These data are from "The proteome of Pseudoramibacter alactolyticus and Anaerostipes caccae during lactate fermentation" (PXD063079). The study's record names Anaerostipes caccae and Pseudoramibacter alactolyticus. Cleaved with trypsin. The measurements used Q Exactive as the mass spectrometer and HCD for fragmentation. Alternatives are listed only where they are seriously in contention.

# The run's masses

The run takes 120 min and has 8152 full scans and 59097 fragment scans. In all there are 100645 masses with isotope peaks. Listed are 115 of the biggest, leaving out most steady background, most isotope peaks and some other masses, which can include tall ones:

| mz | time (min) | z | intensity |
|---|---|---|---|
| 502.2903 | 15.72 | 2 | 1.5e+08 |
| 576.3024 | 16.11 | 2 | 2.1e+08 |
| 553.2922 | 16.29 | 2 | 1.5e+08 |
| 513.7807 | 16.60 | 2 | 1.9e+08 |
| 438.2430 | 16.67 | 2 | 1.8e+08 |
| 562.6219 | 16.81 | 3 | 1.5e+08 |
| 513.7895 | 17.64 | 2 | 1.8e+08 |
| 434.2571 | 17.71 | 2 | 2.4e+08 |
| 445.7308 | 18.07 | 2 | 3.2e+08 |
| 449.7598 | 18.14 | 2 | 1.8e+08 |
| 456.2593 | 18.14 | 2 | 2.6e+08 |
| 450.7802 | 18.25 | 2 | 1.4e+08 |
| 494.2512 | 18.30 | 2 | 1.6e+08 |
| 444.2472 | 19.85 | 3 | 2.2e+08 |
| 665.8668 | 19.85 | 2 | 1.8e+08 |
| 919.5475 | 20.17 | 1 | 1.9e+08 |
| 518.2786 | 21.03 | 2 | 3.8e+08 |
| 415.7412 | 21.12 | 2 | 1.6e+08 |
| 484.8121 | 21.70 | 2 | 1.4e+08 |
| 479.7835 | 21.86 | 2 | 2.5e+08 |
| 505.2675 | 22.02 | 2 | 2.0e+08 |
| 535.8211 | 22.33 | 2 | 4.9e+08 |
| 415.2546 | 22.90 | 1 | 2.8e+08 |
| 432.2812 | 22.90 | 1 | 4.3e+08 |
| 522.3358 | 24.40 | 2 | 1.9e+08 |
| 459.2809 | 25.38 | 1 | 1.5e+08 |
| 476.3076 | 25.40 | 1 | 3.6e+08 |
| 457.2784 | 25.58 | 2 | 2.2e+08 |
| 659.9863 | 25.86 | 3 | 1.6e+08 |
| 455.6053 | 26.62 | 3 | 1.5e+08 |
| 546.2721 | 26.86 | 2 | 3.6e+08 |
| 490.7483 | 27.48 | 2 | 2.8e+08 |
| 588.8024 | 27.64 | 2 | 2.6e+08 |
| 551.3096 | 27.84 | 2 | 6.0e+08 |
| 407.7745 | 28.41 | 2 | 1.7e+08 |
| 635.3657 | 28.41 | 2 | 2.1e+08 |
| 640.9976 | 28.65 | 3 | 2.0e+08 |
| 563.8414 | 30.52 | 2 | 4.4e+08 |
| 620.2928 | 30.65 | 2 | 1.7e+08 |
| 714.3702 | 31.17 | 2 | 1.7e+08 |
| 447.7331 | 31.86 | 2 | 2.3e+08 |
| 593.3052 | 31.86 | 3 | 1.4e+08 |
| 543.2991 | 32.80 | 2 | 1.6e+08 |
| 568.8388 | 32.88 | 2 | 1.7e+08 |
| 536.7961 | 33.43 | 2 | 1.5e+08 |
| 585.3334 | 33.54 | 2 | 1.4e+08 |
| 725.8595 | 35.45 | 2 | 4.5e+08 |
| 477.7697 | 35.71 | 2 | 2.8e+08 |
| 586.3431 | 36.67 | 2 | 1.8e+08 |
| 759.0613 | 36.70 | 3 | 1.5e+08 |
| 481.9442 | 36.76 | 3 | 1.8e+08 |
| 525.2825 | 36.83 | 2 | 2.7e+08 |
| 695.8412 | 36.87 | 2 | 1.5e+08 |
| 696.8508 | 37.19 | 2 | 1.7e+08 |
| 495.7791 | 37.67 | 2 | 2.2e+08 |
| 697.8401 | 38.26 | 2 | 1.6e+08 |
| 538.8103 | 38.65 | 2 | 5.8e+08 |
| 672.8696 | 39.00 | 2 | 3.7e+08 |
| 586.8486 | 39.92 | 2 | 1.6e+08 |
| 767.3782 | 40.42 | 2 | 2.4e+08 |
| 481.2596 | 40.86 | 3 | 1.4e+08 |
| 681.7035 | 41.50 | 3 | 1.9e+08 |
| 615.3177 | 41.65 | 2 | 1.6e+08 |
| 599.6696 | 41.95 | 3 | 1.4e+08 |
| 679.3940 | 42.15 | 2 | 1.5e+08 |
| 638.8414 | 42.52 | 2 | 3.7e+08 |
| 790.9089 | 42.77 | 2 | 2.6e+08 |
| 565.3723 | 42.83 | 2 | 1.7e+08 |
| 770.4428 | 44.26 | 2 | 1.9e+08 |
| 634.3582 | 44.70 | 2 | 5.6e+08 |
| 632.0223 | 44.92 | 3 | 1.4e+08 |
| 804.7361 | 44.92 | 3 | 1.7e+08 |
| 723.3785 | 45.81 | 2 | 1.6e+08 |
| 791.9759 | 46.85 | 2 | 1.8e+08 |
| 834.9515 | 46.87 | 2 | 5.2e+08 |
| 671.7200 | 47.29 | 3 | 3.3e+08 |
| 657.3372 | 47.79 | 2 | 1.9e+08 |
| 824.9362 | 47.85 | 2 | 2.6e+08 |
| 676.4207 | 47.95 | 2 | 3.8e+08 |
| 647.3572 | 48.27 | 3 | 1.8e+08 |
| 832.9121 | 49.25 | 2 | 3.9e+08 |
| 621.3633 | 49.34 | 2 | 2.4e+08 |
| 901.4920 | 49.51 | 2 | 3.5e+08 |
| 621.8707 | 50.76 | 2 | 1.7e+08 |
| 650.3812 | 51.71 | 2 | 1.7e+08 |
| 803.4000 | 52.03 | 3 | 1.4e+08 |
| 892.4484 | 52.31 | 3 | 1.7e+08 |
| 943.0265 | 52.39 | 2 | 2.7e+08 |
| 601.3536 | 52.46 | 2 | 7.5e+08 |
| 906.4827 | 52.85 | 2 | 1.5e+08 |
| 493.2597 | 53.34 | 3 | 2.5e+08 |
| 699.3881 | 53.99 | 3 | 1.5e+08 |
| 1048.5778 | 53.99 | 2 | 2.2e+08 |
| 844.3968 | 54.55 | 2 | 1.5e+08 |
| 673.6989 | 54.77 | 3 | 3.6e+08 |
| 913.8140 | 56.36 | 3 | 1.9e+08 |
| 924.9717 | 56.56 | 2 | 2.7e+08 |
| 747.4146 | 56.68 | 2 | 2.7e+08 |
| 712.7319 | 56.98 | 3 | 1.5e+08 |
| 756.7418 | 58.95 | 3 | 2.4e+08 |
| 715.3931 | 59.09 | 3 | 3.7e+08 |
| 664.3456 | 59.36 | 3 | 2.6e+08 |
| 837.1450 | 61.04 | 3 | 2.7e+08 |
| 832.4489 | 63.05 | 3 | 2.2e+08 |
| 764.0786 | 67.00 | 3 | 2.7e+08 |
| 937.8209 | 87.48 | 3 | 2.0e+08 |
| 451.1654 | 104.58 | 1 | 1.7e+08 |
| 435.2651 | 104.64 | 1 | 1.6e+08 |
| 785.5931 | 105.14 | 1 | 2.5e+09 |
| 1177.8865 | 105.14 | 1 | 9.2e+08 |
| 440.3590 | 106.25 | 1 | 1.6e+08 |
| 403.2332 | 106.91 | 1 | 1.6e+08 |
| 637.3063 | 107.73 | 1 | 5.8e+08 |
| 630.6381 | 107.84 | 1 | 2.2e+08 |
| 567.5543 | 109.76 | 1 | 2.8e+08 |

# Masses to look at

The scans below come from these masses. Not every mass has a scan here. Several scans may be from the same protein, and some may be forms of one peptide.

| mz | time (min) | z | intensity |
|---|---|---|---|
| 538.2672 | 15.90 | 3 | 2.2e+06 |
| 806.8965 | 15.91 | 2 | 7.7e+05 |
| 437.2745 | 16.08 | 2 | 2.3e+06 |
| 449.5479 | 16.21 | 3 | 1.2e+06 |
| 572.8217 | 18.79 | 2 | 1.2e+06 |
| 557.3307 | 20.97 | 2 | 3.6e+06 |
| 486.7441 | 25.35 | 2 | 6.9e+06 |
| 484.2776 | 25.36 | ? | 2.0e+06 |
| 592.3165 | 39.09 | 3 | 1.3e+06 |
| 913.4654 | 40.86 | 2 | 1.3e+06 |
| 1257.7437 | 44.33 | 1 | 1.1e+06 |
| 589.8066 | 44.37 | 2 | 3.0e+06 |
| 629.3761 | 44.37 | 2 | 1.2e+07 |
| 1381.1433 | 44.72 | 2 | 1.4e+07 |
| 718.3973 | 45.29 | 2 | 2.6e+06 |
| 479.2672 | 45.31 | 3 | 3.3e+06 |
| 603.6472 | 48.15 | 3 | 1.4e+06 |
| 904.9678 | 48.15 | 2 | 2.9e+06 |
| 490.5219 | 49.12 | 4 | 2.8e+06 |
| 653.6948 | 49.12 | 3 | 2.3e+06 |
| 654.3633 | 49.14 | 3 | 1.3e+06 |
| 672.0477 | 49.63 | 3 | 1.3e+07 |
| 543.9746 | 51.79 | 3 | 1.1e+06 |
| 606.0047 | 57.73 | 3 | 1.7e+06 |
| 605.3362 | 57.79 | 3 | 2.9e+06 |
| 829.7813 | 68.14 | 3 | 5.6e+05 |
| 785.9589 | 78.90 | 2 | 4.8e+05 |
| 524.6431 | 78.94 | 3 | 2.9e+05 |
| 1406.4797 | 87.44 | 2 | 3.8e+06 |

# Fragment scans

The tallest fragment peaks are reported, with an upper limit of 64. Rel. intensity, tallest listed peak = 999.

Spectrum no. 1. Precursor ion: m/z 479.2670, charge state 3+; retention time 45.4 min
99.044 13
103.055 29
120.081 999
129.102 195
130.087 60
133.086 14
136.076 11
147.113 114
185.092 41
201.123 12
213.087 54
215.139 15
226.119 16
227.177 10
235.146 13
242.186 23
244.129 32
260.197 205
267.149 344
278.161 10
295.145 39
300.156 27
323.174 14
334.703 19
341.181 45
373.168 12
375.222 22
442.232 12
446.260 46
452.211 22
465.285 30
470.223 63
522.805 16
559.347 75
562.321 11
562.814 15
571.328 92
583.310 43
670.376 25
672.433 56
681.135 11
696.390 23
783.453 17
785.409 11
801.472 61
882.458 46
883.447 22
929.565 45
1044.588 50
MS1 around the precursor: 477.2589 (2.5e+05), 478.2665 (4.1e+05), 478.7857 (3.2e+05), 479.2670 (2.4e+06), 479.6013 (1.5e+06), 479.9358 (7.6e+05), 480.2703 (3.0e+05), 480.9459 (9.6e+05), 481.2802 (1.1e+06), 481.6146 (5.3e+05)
Putative IDs:
- FFPDKEILADLK: firm, 99%
Source protein: 3-hexulose-6-phosphate synthase (hxlA, B0MDG3, Anaerostipes caccae)
Fragment assignments: 120.081 imm. F; 129.102 y1-H2O; 130.087 y1-NH3; 147.113 y1; 185.092 internal PD-CO; 213.087 internal PD; 227.177 internal IL; 242.186 y2-H2O; 244.129 internal DK; 260.197 y2; 267.149 a2; 295.145 b2; 300.156 internal LAD; 341.181 internal PDK; 375.222 y3; 446.260 y4; 465.285 y8++; 470.223 internal PDKE; 522.805 y9++; 559.347 y5; 562.321 y10-H2O++; 562.814 y10-NH3++; 571.328 y10++; 583.310 internal PDKEI; 672.433 y6; 696.390 internal PDKEIL; 783.453 y7-H2O; 801.472 y7; 929.565 y8; 1044.588 y9

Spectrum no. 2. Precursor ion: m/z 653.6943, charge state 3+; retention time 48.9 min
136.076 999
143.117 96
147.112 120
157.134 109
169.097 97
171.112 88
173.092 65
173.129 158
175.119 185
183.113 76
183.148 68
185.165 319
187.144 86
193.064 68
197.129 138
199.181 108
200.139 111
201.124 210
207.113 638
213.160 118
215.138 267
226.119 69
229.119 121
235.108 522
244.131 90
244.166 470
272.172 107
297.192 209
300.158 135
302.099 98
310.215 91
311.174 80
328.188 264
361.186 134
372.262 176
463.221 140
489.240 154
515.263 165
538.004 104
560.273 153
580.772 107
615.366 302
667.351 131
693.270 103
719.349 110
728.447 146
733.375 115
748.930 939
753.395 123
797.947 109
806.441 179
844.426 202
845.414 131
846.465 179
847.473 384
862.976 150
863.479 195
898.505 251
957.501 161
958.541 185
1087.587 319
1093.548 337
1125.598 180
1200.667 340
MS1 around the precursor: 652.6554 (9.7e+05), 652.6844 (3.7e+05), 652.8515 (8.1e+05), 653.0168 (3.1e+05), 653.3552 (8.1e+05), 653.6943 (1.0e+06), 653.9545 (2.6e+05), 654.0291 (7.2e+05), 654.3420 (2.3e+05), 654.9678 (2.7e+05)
Putative IDs:
- YAIDPAKIETELGWKPK: firm, 99%
Source protein: dTDP-glucose 4,6-dehydratase (rfbB, B0MHD1, Anaerostipes caccae)
Fragment assignments: 136.076 imm. Y; 143.117 internal LG-CO; 147.112 y1; 169.097 internal PA; 171.112 internal LG; 200.139 internal AK; 201.124 internal ID-CO; 207.113 a2; 229.119 internal ID; 235.108 b2; 244.166 y2; 297.192 internal PAK; 300.158 internal AID; 372.262 y3; 463.221 b4; 560.273 b5; 615.366 y5; 728.447 y6; 748.930 y13++; 806.441 y14++; 862.976 y15++; 863.479 y15++ M+1; 898.505 y16++; 958.541 y8; 1087.587 y9; 1200.667 y10

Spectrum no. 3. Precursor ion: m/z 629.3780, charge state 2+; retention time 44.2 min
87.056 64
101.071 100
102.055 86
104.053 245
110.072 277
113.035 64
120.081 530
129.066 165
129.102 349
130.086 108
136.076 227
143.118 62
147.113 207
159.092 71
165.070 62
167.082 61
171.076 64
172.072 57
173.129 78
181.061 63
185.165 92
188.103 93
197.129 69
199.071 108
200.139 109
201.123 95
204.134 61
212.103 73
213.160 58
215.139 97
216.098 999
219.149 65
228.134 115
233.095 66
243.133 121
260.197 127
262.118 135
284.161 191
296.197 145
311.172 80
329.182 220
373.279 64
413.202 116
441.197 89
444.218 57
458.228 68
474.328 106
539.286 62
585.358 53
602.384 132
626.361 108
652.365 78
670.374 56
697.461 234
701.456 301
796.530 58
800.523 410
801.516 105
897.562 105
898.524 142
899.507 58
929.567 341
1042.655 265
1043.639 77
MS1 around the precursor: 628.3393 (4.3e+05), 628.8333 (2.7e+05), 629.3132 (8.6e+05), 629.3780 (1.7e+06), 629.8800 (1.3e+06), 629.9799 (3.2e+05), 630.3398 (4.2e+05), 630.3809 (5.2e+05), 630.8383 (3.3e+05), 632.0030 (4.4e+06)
Putative IDs:
- TNLEVVQTILK: firm, 99%
Source protein: dTDP-glucose 4,6-dehydratase (rfbB, B0MHD1, Anaerostipes caccae)
Fragment assignments: 87.056 imm. N; 101.071 imm. Q; 102.055 imm. E; 129.102 y1-H2O; 130.086 y1-NH3; 147.113 y1; 188.103 a2; 197.129 internal TI-H2O; 199.071 b2-NH3; 200.139 internal NL-CO; 215.139 internal TI; 216.098 b2; 228.134 internal NL; 243.133 internal LE; 260.197 y2; 311.172 b3-H2O; 329.182 b3; 373.279 y3; 441.197 b4-NH3; 458.228 b4; 474.328 y4; 539.286 b5-H2O; 585.358 y5-NH3; 602.384 y5; 701.456 y6; 800.523 y7; 929.567 y8; 1042.655 y9

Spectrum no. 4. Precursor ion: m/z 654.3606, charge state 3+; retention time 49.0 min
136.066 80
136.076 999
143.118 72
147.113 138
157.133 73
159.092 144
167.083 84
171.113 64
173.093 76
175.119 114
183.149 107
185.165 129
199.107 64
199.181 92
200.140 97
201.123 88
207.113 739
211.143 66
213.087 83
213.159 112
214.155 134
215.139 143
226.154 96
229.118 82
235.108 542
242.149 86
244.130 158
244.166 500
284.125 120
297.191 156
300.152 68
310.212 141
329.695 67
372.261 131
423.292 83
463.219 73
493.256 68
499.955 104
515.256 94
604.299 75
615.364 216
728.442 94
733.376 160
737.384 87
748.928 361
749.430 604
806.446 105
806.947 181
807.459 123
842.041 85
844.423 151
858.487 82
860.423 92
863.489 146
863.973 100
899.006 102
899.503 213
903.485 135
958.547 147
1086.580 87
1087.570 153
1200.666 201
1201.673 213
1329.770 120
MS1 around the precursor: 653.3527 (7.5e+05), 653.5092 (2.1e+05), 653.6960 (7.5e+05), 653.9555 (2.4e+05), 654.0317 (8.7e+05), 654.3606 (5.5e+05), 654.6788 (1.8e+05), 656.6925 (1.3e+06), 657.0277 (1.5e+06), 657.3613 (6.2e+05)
Putative IDs:
- YAIDPAKIETELGWKPK selected as M+2: firm, 99%
Source protein: dTDP-glucose 4,6-dehydratase (rfbB, B0MHD1, Anaerostipes caccae)
Fragment assignments: 136.076 imm. Y; 143.118 internal LG-CO; 147.113 y1; 159.092 imm. W; 171.113 internal LG; 200.140 internal AK; 201.123 internal ID-CO; 207.113 a2; 213.087 internal DP; 226.154 y2-H2O; 229.118 internal ID; 235.108 b2; 244.166 y2; 284.125 internal DPA; 297.191 internal PAK; 372.261 y3; 463.219 b4; 615.364 y5; 728.442 y6; 748.928 y13++; 749.430 y13++ M+1; 806.446 y14++; 806.947 y14++ M+1; 958.547 y8; 1087.570 y9; 1200.666 y10; 1201.673 y10 M+1

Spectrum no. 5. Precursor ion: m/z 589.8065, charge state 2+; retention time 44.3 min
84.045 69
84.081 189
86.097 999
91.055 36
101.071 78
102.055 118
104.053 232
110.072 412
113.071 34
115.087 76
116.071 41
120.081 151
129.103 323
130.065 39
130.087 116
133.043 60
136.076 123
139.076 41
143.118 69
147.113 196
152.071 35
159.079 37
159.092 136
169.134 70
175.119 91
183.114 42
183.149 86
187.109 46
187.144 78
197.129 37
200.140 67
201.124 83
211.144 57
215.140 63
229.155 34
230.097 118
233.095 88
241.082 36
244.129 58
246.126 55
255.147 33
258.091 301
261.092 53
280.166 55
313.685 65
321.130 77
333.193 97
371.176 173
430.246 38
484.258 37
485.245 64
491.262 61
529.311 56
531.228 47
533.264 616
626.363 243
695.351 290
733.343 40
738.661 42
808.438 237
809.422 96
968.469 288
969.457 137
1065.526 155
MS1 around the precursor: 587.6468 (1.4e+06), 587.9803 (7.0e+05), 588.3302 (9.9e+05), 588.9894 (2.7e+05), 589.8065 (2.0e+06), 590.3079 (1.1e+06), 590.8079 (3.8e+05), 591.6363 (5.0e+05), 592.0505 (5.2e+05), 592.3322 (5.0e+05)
Putative IDs:
- IPC(cam)IGFGTWK: firm, 99%
Source protein: Oxidoreductase, aldo/keto reductase family protein (ANACAC_00087, B0M960, Anaerostipes caccae)
Fragment assignments: 84.081 imm. K-NH3; 86.097 imm. L/I; 120.081 imm. F; 129.103 y1-H2O; 130.087 y1-NH3; 133.043 imm. C(cam); 147.113 y1; 159.092 imm. W; 183.149 a2; 211.144 b2; 230.097 internal PC(cam)-CO; 258.091 internal PC(cam); 333.193 y2; 371.176 b3; 484.258 b4; 491.262 y4; 533.264 y9++; 695.351 y6; 808.438 y7; 968.469 y8; 1065.526 y9

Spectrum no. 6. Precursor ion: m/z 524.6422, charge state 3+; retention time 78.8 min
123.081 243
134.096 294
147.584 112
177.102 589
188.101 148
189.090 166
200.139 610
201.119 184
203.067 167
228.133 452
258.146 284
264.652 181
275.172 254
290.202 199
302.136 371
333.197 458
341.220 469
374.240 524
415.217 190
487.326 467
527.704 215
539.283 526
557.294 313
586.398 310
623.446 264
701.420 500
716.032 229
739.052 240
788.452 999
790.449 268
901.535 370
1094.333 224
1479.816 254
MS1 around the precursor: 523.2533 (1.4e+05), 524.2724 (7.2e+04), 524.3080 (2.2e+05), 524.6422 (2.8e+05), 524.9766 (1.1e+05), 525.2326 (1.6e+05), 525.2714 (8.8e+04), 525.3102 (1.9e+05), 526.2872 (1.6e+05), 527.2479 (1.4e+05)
Putative IDs:
- NLLSEILSDVIVQK selected as M+1: firm, 99%
Source protein: CRISPR-associated protein, Cmr3 family (cmr3, B0M906, Anaerostipes caccae)
Fragment assignments: 200.139 a2; 203.067 internal SD; 228.133 b2; 258.146 y2-NH3; 275.172 y2; 302.136 internal SDV; 341.220 b3; 374.240 y3; 415.217 internal LSDV; 487.326 y4; 539.283 b5-H2O; 557.294 b5; 586.398 y5; 701.420 y6; 788.452 y7; 901.535 y8

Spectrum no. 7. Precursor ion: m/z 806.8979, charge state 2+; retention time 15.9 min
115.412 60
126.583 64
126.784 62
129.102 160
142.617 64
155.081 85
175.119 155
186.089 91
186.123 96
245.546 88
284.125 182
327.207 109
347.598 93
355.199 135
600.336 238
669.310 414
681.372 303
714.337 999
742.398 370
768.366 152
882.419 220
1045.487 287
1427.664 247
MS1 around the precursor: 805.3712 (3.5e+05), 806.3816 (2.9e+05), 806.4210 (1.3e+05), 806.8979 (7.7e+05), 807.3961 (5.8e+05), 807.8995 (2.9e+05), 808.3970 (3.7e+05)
Putative IDs:
- GKPGEVYNVGGHNER: good, 90%
Source protein: dTDP-glucose 4,6-dehydratase (rfbB, B0MHD1, Anaerostipes caccae)
Fragment assignments: 155.081 internal PG; 175.119 y1; 186.123 b2; 284.125 internal PGE; 669.310 y6; 714.337 y13++; 768.366 y7; 882.419 y8; 1045.487 y9; 1427.664 y13

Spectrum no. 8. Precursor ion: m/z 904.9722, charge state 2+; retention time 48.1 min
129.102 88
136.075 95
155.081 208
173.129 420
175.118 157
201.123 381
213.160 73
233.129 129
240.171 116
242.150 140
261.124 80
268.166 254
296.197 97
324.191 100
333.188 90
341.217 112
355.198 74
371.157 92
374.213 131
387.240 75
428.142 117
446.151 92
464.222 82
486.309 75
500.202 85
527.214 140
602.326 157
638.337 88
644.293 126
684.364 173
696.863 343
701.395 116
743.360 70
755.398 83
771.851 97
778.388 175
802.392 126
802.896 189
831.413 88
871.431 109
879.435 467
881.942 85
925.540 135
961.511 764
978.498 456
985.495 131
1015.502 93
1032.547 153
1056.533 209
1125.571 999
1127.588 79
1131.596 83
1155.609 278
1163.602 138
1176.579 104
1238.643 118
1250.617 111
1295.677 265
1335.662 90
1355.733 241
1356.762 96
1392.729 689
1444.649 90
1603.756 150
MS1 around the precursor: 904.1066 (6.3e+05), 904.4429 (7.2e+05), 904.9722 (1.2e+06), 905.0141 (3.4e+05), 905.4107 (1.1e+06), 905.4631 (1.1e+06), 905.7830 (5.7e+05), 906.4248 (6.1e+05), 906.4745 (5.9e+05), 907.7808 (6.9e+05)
Putative IDs:
- SITDPGIFVTTNVMGTR: good, 90%
Source protein: dTDP-glucose 4,6-dehydratase (rfbB, B0MHD1, Anaerostipes caccae)
Fragment assignments: 155.081 internal PG; 173.129 a2; 175.118 y1; 201.123 b2; 268.166 internal PGI; 333.188 y3; 371.157 internal TDPG; 464.222 y4; 684.364 b7; 696.863 y13++; 778.388 y7; 831.413 b8; 879.435 y8; 978.498 y9; 1125.571 y10; 1238.643 y11; 1295.677 y12; 1392.729 y13

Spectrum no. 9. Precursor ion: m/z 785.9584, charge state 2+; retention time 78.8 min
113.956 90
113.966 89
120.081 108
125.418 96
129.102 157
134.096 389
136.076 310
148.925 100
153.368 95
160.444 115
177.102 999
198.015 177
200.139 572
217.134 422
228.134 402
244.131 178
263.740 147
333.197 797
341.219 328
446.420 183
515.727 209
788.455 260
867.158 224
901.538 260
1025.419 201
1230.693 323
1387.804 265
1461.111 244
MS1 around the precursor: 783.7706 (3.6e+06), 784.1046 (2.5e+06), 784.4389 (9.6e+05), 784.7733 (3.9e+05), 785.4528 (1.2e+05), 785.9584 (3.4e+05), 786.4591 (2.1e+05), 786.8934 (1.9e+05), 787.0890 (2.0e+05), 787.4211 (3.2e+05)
Putative IDs:
- NLLSEILSDVIVQK: good, 90%
Source protein: CRISPR-associated protein, Cmr3 family (cmr3, B0M906, Anaerostipes caccae)
Fragment assignments: 129.102 y1-H2O; 200.139 a2; 228.134 b2; 341.219 b3; 788.455 y7; 901.538 y8; 1230.693 y11

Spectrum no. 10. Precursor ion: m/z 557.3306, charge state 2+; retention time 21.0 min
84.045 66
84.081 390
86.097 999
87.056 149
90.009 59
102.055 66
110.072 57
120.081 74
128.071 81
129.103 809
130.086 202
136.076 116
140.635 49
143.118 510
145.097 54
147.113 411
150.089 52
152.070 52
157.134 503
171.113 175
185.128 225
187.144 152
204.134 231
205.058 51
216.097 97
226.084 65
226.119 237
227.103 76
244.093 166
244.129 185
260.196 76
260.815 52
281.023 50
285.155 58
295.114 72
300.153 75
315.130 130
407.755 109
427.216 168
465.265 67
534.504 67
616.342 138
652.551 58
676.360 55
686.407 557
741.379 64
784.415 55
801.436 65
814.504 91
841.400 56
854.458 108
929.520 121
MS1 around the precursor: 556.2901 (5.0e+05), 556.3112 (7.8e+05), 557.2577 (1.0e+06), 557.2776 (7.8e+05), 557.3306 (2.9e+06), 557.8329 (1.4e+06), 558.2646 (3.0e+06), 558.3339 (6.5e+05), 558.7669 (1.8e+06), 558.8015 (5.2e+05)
Putative IDs:
- ALDKPESLIK: firm, 99%
Source protein: dTDP-glucose 4,6-dehydratase (rfbB, B0MHD1, Anaerostipes caccae)
Fragment assignments: 84.045 imm. E-H2O; 84.081 imm. K-NH3; 86.097 imm. L/I; 102.055 imm. E; 129.103 y1-H2O; 130.086 y1-NH3; 147.113 y1; 157.134 a2; 185.128 b2; 227.103 internal PE; 244.129 internal DK; 260.196 y2; 300.153 b3; 407.755 y7++; 427.216 internal PESL; 465.265 y8++; 686.407 y6; 741.379 b7; 814.504 y7; 854.458 b8; 929.520 y8

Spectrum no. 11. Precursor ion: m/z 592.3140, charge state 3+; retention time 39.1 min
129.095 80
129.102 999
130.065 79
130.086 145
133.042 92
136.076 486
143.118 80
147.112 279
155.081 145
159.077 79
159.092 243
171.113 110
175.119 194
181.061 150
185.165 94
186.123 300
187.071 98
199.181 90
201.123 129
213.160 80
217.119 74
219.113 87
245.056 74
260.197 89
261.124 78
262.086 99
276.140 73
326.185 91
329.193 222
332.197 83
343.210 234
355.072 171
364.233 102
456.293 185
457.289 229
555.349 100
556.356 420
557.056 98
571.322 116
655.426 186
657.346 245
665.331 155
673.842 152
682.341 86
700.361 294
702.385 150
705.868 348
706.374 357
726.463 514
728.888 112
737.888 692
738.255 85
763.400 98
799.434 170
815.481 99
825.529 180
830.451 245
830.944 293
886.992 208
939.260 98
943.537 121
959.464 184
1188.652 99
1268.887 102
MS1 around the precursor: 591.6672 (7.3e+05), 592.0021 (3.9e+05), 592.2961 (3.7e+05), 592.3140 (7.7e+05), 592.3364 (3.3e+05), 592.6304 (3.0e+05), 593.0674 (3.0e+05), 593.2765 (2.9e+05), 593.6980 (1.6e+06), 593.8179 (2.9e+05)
Putative IDs:
- KLVVDM(ox)IC(cam)VEDLPAR selected as M+1: firm, 99%
Source protein: 3-hexulose-6-phosphate synthase (hxlA, B0MDG3, Anaerostipes caccae)
Fragment assignments: 133.042 imm. C(cam); 175.119 y1; 326.185 y3-NH3; 343.210 y3; 456.293 y4; 555.349 b5; 556.356 b5 M+1; 571.322 y5; 700.361 y6; 702.385 b6; 799.434 y7; 815.481 b7; 959.464 y8

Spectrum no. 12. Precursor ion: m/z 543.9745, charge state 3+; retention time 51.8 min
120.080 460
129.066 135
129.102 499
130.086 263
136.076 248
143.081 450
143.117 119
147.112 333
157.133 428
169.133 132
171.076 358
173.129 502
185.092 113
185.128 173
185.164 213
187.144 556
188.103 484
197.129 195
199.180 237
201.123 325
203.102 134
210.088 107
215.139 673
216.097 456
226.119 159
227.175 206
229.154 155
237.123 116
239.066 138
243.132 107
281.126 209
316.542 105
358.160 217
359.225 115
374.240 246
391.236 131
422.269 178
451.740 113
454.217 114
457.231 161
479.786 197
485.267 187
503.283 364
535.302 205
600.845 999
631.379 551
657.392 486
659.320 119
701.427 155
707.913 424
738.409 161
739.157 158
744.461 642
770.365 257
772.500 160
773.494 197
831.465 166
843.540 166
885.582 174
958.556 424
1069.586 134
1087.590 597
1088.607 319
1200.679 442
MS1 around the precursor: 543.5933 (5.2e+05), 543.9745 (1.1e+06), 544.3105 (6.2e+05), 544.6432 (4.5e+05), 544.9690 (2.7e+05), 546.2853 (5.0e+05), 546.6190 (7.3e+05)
Putative IDs:
- NTTLLEDVLKENLK: firm, 99%
Source protein: CRISPR-associated protein, Cmr3 family (cmr3, B0M906, Anaerostipes caccae)
Fragment assignments: 129.102 y1-H2O; 130.086 y1-NH3; 147.112 y1; 185.092 internal TT-H2O; 187.144 internal TL-CO; 188.103 a2; 197.129 internal TL-H2O; 199.180 internal LL-CO; 203.102 internal TT; 215.139 internal TL; 216.097 b2; 227.175 internal LL; 243.132 internal LE; 358.160 internal LED; 374.240 y3; 422.269 y7++; 457.231 internal LEDV; 479.786 y8++; 485.267 y4-H2O; 503.283 y4; 535.302 y9-H2O++; 600.845 y10++; 631.379 y5; 657.392 y11++; 707.913 y12++; 744.461 y6; 770.365 b7-NH3; 843.540 y7; 958.556 y8; 1069.586 y9-H2O; 1087.590 y9; 1200.679 y10

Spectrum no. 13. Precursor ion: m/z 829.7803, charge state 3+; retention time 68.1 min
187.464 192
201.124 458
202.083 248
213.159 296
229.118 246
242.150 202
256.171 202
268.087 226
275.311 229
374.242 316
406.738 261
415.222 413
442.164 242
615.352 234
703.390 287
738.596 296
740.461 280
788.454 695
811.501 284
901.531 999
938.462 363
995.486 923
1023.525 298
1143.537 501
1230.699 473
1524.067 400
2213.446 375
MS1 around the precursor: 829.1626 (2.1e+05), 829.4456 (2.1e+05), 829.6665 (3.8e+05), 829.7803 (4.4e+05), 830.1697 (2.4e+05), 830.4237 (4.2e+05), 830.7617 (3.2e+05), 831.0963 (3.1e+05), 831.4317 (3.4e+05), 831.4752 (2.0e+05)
Putative IDs:
- SNTNEQNKNLLSEILSDVIVQK selected as M+1: good, 90%
Source protein: CRISPR-associated protein, Cmr3 family (cmr3, B0M906, Anaerostipes caccae)
Fragment assignments: 202.083 b2; 374.242 y3; 415.222 internal LSDV; 788.454 y7; 901.531 y8; 1143.537 b10; 1230.699 y11

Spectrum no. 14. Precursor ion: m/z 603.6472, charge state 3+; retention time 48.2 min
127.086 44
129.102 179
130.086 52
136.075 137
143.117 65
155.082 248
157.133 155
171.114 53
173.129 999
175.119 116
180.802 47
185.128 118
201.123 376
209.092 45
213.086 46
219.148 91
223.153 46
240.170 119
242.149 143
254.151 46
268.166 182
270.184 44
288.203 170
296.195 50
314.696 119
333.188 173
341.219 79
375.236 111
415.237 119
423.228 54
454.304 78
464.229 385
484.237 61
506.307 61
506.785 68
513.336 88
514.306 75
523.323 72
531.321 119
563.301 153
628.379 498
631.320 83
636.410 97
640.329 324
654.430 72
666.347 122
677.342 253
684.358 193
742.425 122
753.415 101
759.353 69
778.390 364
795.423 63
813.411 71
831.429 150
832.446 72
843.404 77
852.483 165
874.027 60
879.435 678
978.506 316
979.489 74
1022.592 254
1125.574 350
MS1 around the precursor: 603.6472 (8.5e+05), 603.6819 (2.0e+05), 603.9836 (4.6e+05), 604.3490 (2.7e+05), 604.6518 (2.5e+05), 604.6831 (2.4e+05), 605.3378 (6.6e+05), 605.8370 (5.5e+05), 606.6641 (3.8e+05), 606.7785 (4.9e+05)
The same neutral mass as scan 8, at another charge and at about the same time. The peaks in common include scan 8's b8, y1, y3, y4, y7, y8, y9 and y10.
Putative IDs:
- SITDPGIFVTTNVMGTR: firm, 99%
Source protein: dTDP-glucose 4,6-dehydratase (rfbB, B0MHD1, Anaerostipes caccae)
Fragment assignments: 127.086 internal PG-CO; 143.117 internal GI-CO; 155.082 internal PG; 171.114 internal GI; 173.129 a2; 175.119 y1; 201.123 b2; 213.086 internal DP; 268.166 internal PGI; 333.188 y3; 415.237 internal PGIF; 464.229 y4; 514.306 internal PGIFV; 563.301 y5; 666.347 b7-H2O; 677.342 y6; 684.358 b7; 778.390 y7; 813.411 b8-H2O; 831.429 b8; 879.435 y8; 978.506 y9; 1125.574 y10

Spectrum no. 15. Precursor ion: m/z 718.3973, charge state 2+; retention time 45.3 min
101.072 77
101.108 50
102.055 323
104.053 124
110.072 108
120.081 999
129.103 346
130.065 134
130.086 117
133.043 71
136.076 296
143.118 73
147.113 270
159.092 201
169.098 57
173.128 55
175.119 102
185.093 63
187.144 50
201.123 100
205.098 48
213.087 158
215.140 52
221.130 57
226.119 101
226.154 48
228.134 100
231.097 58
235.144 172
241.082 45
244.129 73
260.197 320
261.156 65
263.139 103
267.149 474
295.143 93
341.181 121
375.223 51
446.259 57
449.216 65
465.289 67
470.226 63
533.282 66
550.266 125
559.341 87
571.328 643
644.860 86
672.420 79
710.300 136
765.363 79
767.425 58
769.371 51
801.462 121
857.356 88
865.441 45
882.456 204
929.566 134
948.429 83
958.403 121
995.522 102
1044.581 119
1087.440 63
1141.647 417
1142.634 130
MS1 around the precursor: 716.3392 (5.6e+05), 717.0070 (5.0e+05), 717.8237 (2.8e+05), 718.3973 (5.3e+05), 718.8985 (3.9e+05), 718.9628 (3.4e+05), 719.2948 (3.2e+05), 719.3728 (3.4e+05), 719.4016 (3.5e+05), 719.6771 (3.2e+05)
Same neutral mass as scan 1, at another charge and at about the same time. The peaks in common include scan 1's y4, y5, y6, y7, y8, y8++, y9 and y10++.
Putative IDs:
- FFPDKEILADLK: firm, 99%
Source protein: 3-hexulose-6-phosphate synthase (hxlA, B0MDG3, Anaerostipes caccae)
Fragment assignments: 101.108 imm. K; 102.055 imm. E; 120.081 imm. F; 129.103 y1-H2O; 130.086 y1-NH3; 147.113 y1; 185.093 internal PD-CO; 213.087 internal PD; 244.129 internal DK; 260.197 y2; 267.149 a2; 295.143 b2; 341.181 internal PDK; 375.223 y3; 446.259 y4; 465.289 y8++; 470.226 internal PDKE; 559.341 y5; 571.328 y10++; 644.860 y11++; 672.420 y6; 801.462 y7; 929.566 y8; 1044.581 y9; 1141.647 y10

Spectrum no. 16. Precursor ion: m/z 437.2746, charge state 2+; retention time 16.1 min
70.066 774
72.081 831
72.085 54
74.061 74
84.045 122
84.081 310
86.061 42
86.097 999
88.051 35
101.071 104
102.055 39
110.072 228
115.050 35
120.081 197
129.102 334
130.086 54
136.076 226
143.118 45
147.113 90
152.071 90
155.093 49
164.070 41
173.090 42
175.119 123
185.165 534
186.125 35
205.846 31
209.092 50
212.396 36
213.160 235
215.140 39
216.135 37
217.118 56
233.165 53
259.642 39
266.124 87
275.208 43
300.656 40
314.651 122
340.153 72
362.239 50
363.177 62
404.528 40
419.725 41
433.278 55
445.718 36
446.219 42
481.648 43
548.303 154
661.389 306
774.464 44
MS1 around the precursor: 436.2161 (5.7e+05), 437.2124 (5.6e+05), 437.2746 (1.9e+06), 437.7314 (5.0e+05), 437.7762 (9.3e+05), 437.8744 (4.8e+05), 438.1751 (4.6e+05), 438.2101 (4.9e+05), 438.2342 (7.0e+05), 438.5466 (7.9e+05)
Putative IDs:
- VLLDASKK: firm, 99%
Source protein: dTDP-glucose 4,6-dehydratase (rfbB, B0MHD1, Anaerostipes caccae)
Fragment assignments: 72.081 imm. V; 84.081 imm. K-NH3; 86.097 imm. L/I; 129.102 y1-H2O; 130.086 y1-NH3; 147.113 y1; 185.165 a2; 213.160 b2; 216.135 internal SK; 275.208 y2; 362.239 y3; 433.278 y4; 548.303 y5; 661.389 y6; 774.464 y7

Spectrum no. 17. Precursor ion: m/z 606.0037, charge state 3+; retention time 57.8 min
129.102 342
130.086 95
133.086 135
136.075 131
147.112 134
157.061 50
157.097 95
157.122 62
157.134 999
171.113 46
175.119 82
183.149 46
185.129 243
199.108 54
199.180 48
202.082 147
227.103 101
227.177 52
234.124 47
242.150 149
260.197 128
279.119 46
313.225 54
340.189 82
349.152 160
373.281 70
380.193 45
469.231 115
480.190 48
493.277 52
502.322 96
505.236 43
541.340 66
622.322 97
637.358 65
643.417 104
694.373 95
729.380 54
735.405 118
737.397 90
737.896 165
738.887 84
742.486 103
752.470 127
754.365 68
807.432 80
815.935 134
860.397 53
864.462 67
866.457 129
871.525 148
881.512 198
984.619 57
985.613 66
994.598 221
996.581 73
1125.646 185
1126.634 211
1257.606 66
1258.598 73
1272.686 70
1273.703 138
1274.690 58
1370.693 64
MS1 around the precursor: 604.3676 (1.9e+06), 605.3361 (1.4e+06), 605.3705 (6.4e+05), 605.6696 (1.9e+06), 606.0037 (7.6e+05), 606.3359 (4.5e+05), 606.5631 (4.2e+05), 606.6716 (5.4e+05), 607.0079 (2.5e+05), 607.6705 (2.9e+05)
Putative IDs:
- AIGVSNFMIEHLEILK selected as M+2: fair, 70%
- AIGVSN(deam)FMIEHLEILK selected as M+1: speculative, 30%
Either deamidation, or the instrument picked a heavier isotope.
Source protein: Oxidoreductase, aldo/keto reductase family protein (ANACAC_00087, B0M960, Anaerostipes caccae)
Fragment assignments (best match): 129.102 y1-H2O; 130.086 y1-NH3; 147.112 y1; 157.134 a2; 185.129 b2; 242.150 b3; 260.197 y2; 349.152 internal SNF; 373.281 y3; 380.193 internal IEH; 480.190 internal SNFM; 493.277 internal IEHL; 502.322 y4; 737.397 y12++; 737.896 y12++ M+1; 752.470 y6; 881.512 y7; 994.598 y8; 1125.646 y9; 1272.686 y10

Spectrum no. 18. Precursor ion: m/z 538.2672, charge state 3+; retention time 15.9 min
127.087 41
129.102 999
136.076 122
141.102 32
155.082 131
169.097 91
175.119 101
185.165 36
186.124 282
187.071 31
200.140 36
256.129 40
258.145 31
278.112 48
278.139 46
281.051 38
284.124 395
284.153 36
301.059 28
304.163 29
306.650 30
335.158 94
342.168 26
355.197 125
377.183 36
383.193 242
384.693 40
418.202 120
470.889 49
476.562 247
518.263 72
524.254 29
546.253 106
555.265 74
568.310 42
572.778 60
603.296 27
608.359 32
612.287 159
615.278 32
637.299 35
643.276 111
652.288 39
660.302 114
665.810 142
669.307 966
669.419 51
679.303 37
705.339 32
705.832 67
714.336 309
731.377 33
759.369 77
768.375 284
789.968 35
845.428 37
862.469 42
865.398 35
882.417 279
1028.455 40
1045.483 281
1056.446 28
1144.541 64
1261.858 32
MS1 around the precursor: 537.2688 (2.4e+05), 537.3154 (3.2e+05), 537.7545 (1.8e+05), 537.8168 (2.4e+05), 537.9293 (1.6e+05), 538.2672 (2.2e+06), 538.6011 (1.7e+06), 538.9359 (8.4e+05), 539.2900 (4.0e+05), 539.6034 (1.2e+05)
Same neutral mass as scan 7, at another charge and at about the same time. Shared peaks include that scan's b2, y1, y6, y7, y8, y9 and y13++.
Putative IDs:
- GKPGEVYNVGGHNER: firm, 99%
Source protein: dTDP-glucose 4,6-dehydratase (rfbB, B0MHD1, Anaerostipes caccae)
Fragment assignments: 127.087 internal PG-CO; 136.076 imm. Y; 155.082 internal PG; 169.097 b2-NH3; 175.119 y1; 186.124 b2; 187.071 internal GE; 278.112 internal YN; 278.139 y4++; 284.124 internal PGE; 304.163 y2; 306.650 y5++; 335.158 y6++; 377.183 internal VYN; 383.193 internal PGEV; 384.693 y7++; 418.202 y3; 476.562 y13+++; 546.253 internal PGEVY; 555.265 y4; 568.310 b6; 572.778 y10++; 612.287 y5; 637.299 y11++; 652.288 y6-NH3; 660.302 internal PGEVYN; 665.810 y12++; 669.307 y6; 705.339 y13-H2O++; 705.832 y13-NH3++; 714.336 y13++; 731.377 b7; 768.375 y7; 845.428 b8; 865.398 y8-NH3; 882.417 y8; 1028.455 y9-NH3; 1045.483 y9; 1144.541 y10

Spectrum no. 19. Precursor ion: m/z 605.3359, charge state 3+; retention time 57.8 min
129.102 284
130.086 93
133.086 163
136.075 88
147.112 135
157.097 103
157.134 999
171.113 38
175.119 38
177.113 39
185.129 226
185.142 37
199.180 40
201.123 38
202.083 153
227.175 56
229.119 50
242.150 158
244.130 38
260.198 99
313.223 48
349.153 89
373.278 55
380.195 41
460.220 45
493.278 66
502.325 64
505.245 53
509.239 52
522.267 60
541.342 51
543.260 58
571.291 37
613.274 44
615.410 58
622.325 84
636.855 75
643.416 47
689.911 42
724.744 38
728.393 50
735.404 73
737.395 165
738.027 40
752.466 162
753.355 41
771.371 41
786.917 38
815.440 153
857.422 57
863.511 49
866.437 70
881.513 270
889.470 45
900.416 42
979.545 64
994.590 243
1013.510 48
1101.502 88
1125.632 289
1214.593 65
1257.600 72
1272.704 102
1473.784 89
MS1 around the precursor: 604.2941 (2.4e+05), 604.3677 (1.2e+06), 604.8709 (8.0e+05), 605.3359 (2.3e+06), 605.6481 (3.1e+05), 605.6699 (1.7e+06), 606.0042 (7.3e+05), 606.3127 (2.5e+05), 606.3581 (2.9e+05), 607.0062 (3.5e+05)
Putative IDs:
- AIGVSNFMIEHLEILK: firm, 99%
Source protein: Oxidoreductase, aldo/keto reductase family protein (ANACAC_00087, B0M960, Anaerostipes caccae)
Fragment assignments: 129.102 y1-H2O; 130.086 y1-NH3; 147.112 y1; 157.097 internal GV; 157.134 a2; 171.113 internal IG; 185.129 b2; 199.180 internal IL-CO; 202.083 internal SN; 227.175 internal IL; 242.150 b3; 244.130 internal GVS; 260.198 y2; 349.153 internal SNF; 373.278 y3; 380.195 internal IEH; 493.278 internal IEHL; 502.325 y4; 509.239 internal EHLE; 615.410 y5; 636.855 y10++; 728.393 y12-H2O++; 737.395 y12++; 752.466 y6; 786.917 y13++; 815.440 y14++; 863.511 y7-H2O; 881.513 y7; 994.590 y8; 1125.632 y9; 1272.704 y10; 1473.784 y12

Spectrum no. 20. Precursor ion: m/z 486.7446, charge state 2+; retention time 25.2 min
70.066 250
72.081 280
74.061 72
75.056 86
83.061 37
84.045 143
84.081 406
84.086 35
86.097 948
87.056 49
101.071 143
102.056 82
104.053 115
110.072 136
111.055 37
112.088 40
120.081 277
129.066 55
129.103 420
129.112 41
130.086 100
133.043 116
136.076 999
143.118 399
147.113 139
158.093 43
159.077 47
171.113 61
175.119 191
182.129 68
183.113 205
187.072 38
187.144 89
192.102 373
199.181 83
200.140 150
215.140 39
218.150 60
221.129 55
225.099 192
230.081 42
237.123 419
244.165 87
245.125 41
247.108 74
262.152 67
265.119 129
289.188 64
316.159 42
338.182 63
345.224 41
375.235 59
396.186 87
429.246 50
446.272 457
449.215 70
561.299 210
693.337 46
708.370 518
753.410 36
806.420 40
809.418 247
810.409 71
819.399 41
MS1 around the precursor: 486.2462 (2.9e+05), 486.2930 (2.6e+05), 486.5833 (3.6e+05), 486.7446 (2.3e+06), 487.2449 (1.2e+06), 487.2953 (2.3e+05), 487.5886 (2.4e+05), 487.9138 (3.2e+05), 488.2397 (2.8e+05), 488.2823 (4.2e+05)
Putative IDs:
- YTFDTGIR: firm, 99%
Source protein: dTDP-glucose 4,6-dehydratase (rfbB, B0MHD1, Anaerostipes caccae)
Fragment assignments: 74.061 imm. T; 86.097 imm. L/I; 112.088 imm. R-NH3; 120.081 imm. F; 129.112 imm. R; 136.076 imm. Y; 143.118 internal GI-CO; 158.093 y1-NH3; 159.077 internal TG; 171.113 internal GI; 175.119 y1; 237.123 a2; 247.108 b2-H2O; 265.119 b2; 345.224 y3; 429.246 y4-NH3; 446.272 y4; 561.299 y5; 708.370 y6; 809.418 y7

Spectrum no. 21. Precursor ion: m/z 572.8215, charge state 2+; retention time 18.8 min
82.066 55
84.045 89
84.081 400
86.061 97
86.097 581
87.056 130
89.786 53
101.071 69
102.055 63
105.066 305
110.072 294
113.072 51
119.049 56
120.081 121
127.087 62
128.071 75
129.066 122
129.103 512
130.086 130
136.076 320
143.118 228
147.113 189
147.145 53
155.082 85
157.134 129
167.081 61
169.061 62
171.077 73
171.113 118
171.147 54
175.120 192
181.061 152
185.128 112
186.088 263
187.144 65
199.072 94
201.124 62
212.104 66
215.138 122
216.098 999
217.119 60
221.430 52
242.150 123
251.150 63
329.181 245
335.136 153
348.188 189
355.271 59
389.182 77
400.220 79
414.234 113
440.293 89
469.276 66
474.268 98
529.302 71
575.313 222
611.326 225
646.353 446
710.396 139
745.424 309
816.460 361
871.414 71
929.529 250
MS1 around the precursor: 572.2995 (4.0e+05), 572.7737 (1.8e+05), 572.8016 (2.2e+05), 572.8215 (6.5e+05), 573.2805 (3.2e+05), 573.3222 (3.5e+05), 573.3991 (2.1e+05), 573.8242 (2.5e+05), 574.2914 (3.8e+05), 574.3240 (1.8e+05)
Putative IDs:
- SQIAVAGGINSK: firm, 99%
Source protein: 3-hexulose-6-phosphate synthase (hxlA, B0MDG3, Anaerostipes caccae)
Fragment assignments: 84.045 imm. Q-NH3; 84.081 imm. K-NH3; 86.097 imm. L/I; 87.056 imm. N; 101.071 imm. Q; 129.066 internal AG; 129.103 y1-H2O; 130.086 y1-NH3; 143.118 internal AV-CO; 147.113 y1; 157.134 internal IA-CO; 171.113 internal AV; 185.128 internal IA; 186.088 internal AGG; 199.072 b2-NH3; 216.098 b2; 217.119 y2-NH3; 242.150 internal QI; 329.181 b3; 348.188 y3; 400.220 b4; 529.302 y11++; 575.313 y6; 646.353 y7; 745.424 y8; 816.460 y9; 929.529 y10

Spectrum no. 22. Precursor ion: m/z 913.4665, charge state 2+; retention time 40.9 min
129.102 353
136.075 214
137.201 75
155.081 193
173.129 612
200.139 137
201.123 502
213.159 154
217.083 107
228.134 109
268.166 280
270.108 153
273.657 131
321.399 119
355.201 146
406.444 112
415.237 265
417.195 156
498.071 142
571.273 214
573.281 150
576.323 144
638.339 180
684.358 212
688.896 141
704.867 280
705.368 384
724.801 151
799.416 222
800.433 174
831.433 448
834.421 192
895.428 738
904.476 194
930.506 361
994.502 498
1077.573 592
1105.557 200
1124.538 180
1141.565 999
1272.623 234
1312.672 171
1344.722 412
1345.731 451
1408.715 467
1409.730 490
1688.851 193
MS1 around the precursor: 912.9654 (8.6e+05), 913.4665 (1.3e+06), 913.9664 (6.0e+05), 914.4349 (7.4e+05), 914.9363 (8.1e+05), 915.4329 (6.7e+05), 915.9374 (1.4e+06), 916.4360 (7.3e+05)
Putative IDs:
- SITDPGIFVTTNVM(ox)GTR selected as M+1: good, 90%
Source protein: dTDP-glucose 4,6-dehydratase (rfbB, B0MHD1, Anaerostipes caccae)
Fragment assignments: 155.081 internal PG; 173.129 a2; 201.123 b2; 217.083 internal TD; 268.166 internal PGI; 270.108 internal DPG; 415.237 internal PGIF; 417.195 b4; 571.273 b6; 684.358 b7; 704.867 y13++; 705.368 y13++ M+1; 831.433 b8; 895.428 y8; 930.506 b9; 994.502 y9; 1077.573 y10-CH4SO; 1124.538 y10-NH3; 1141.565 y10; 1344.722 y13-CH4SO; 1345.731 y13-CH4SO M+1; 1408.715 y13; 1409.730 y13 M+1

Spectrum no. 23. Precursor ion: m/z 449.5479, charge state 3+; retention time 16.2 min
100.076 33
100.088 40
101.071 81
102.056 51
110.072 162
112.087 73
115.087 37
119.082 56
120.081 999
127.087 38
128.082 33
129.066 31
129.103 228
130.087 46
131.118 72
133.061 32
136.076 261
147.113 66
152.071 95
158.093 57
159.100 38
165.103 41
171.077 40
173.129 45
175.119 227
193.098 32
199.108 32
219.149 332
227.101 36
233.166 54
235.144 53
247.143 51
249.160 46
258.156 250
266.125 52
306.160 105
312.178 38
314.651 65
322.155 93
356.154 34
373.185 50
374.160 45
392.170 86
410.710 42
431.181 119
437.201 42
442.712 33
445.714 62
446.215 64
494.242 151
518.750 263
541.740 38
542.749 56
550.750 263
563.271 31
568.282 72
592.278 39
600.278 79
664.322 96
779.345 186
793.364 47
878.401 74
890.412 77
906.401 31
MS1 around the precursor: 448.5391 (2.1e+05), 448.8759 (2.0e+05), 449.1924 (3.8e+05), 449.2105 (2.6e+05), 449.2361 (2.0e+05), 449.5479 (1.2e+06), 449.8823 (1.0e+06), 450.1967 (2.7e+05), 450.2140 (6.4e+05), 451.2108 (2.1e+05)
Putative IDs:
- FVTDRPGHDM(ox)R: tentative, 50%
Source protein: dTDP-glucose 4,6-dehydratase (rfbB, B0MHD1, Anaerostipes caccae), if the peptide is right
Fragment assignments: 110.072 imm. H; 112.087 imm. R-NH3; 120.081 imm. F; 158.093 y1-NH3; 175.119 y1; 219.149 a2; 247.143 b2; 258.156 y2-CH4SO; 322.155 y2; 373.185 y3-CH4SO; 410.710 y7-CH4SO++; 442.712 y7++; 518.750 y9-CH4SO++; 541.740 y9-H2O++; 550.750 y9++; 568.282 y10-CH4SO++; 600.278 y10++

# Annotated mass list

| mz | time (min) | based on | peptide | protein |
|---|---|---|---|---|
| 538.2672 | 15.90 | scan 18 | GKPGEVYNVGGHNER | rfbB |
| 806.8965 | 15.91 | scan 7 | GKPGEVYNVGGHNER | rfbB |
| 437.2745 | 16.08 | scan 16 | VLLDASKK | rfbB |
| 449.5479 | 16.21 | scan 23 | FVTDRPGHDM(ox)R (uncertain) | rfbB, if the peptide is right |
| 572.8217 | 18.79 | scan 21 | SQIAVAGGINSK | hxlA |
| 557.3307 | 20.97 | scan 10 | ALDKPESLIK | rfbB |
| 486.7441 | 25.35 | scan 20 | YTFDTGIR | rfbB |
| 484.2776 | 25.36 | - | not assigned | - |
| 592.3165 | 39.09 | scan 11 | KLVVDM(ox)IC(cam)VEDLPAR selected as M+1 | hxlA |
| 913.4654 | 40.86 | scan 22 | SITDPGIFVTTNVM(ox)GTR selected as M+1 | rfbB |
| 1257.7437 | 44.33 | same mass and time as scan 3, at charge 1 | TNLEVVQTILK | rfbB |
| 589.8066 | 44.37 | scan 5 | IPC(cam)IGFGTWK | Oxidoreductase, aldo/keto reductase family protein (B0M960) |
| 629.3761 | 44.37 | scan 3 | TNLEVVQTILK | rfbB |
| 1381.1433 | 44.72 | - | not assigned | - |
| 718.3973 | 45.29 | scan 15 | FFPDKEILADLK | hxlA |
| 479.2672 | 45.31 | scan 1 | FFPDKEILADLK | hxlA |
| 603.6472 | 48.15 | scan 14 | SITDPGIFVTTNVMGTR | rfbB |
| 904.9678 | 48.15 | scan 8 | SITDPGIFVTTNVMGTR | rfbB |
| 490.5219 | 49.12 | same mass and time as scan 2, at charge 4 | YAIDPAKIETELGWKPK | rfbB |
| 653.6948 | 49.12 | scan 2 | YAIDPAKIETELGWKPK | rfbB |
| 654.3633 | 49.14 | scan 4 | YAIDPAKIETELGWKPK selected as M+2 | rfbB |
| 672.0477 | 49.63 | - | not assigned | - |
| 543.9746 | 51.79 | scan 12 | NTTLLEDVLKENLK | cmr3 |
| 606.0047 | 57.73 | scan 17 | AIGVSNFMIEHLEILK selected as M+2 (uncertain) | Oxidoreductase, aldo/keto reductase family protein (B0M960) |
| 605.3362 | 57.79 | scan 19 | AIGVSNFMIEHLEILK | Oxidoreductase, aldo/keto reductase family protein (B0M960) |
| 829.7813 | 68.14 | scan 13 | SNTNEQNKNLLSEILSDVIVQK selected as M+1 | cmr3 |
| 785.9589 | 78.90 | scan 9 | NLLSEILSDVIVQK | cmr3 |
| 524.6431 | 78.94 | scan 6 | NLLSEILSDVIVQK selected as M+1 | cmr3 |
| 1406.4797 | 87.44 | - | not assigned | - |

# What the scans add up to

- Scans 1, 11, 15 and 21: 3 peptides of 3-hexulose-6-phosphate synthase (hxlA, B0MDG3, Anaerostipes caccae). These scans cover residues 50-61, 105-119 and 160-171 of its 208 residues.
- Scans 2, 3, 4, 7, 8, 10, 14, 16, 18, 20 and 22: 7 peptides of dTDP-glucose 4,6-dehydratase (rfbB, B0MHD1, Anaerostipes caccae). These scans cover residues 90-114, 236-271 and 283-307 of its 345 residues. Scan 23 may belong here too.
- Scans 5, 17 and 19: 2 peptides of Oxidoreductase, aldo/keto reductase family protein (ANACAC_00087, B0M960, Anaerostipes caccae). These scans cover residues 16-25 and 143-158 of its 288 residues.
- Scans 6, 9, 12 and 13: 3 peptides of CRISPR-associated protein, Cmr3 family (cmr3, B0M906, Anaerostipes caccae). These scans cover residues 73-86 and 331-352 of its 369 residues.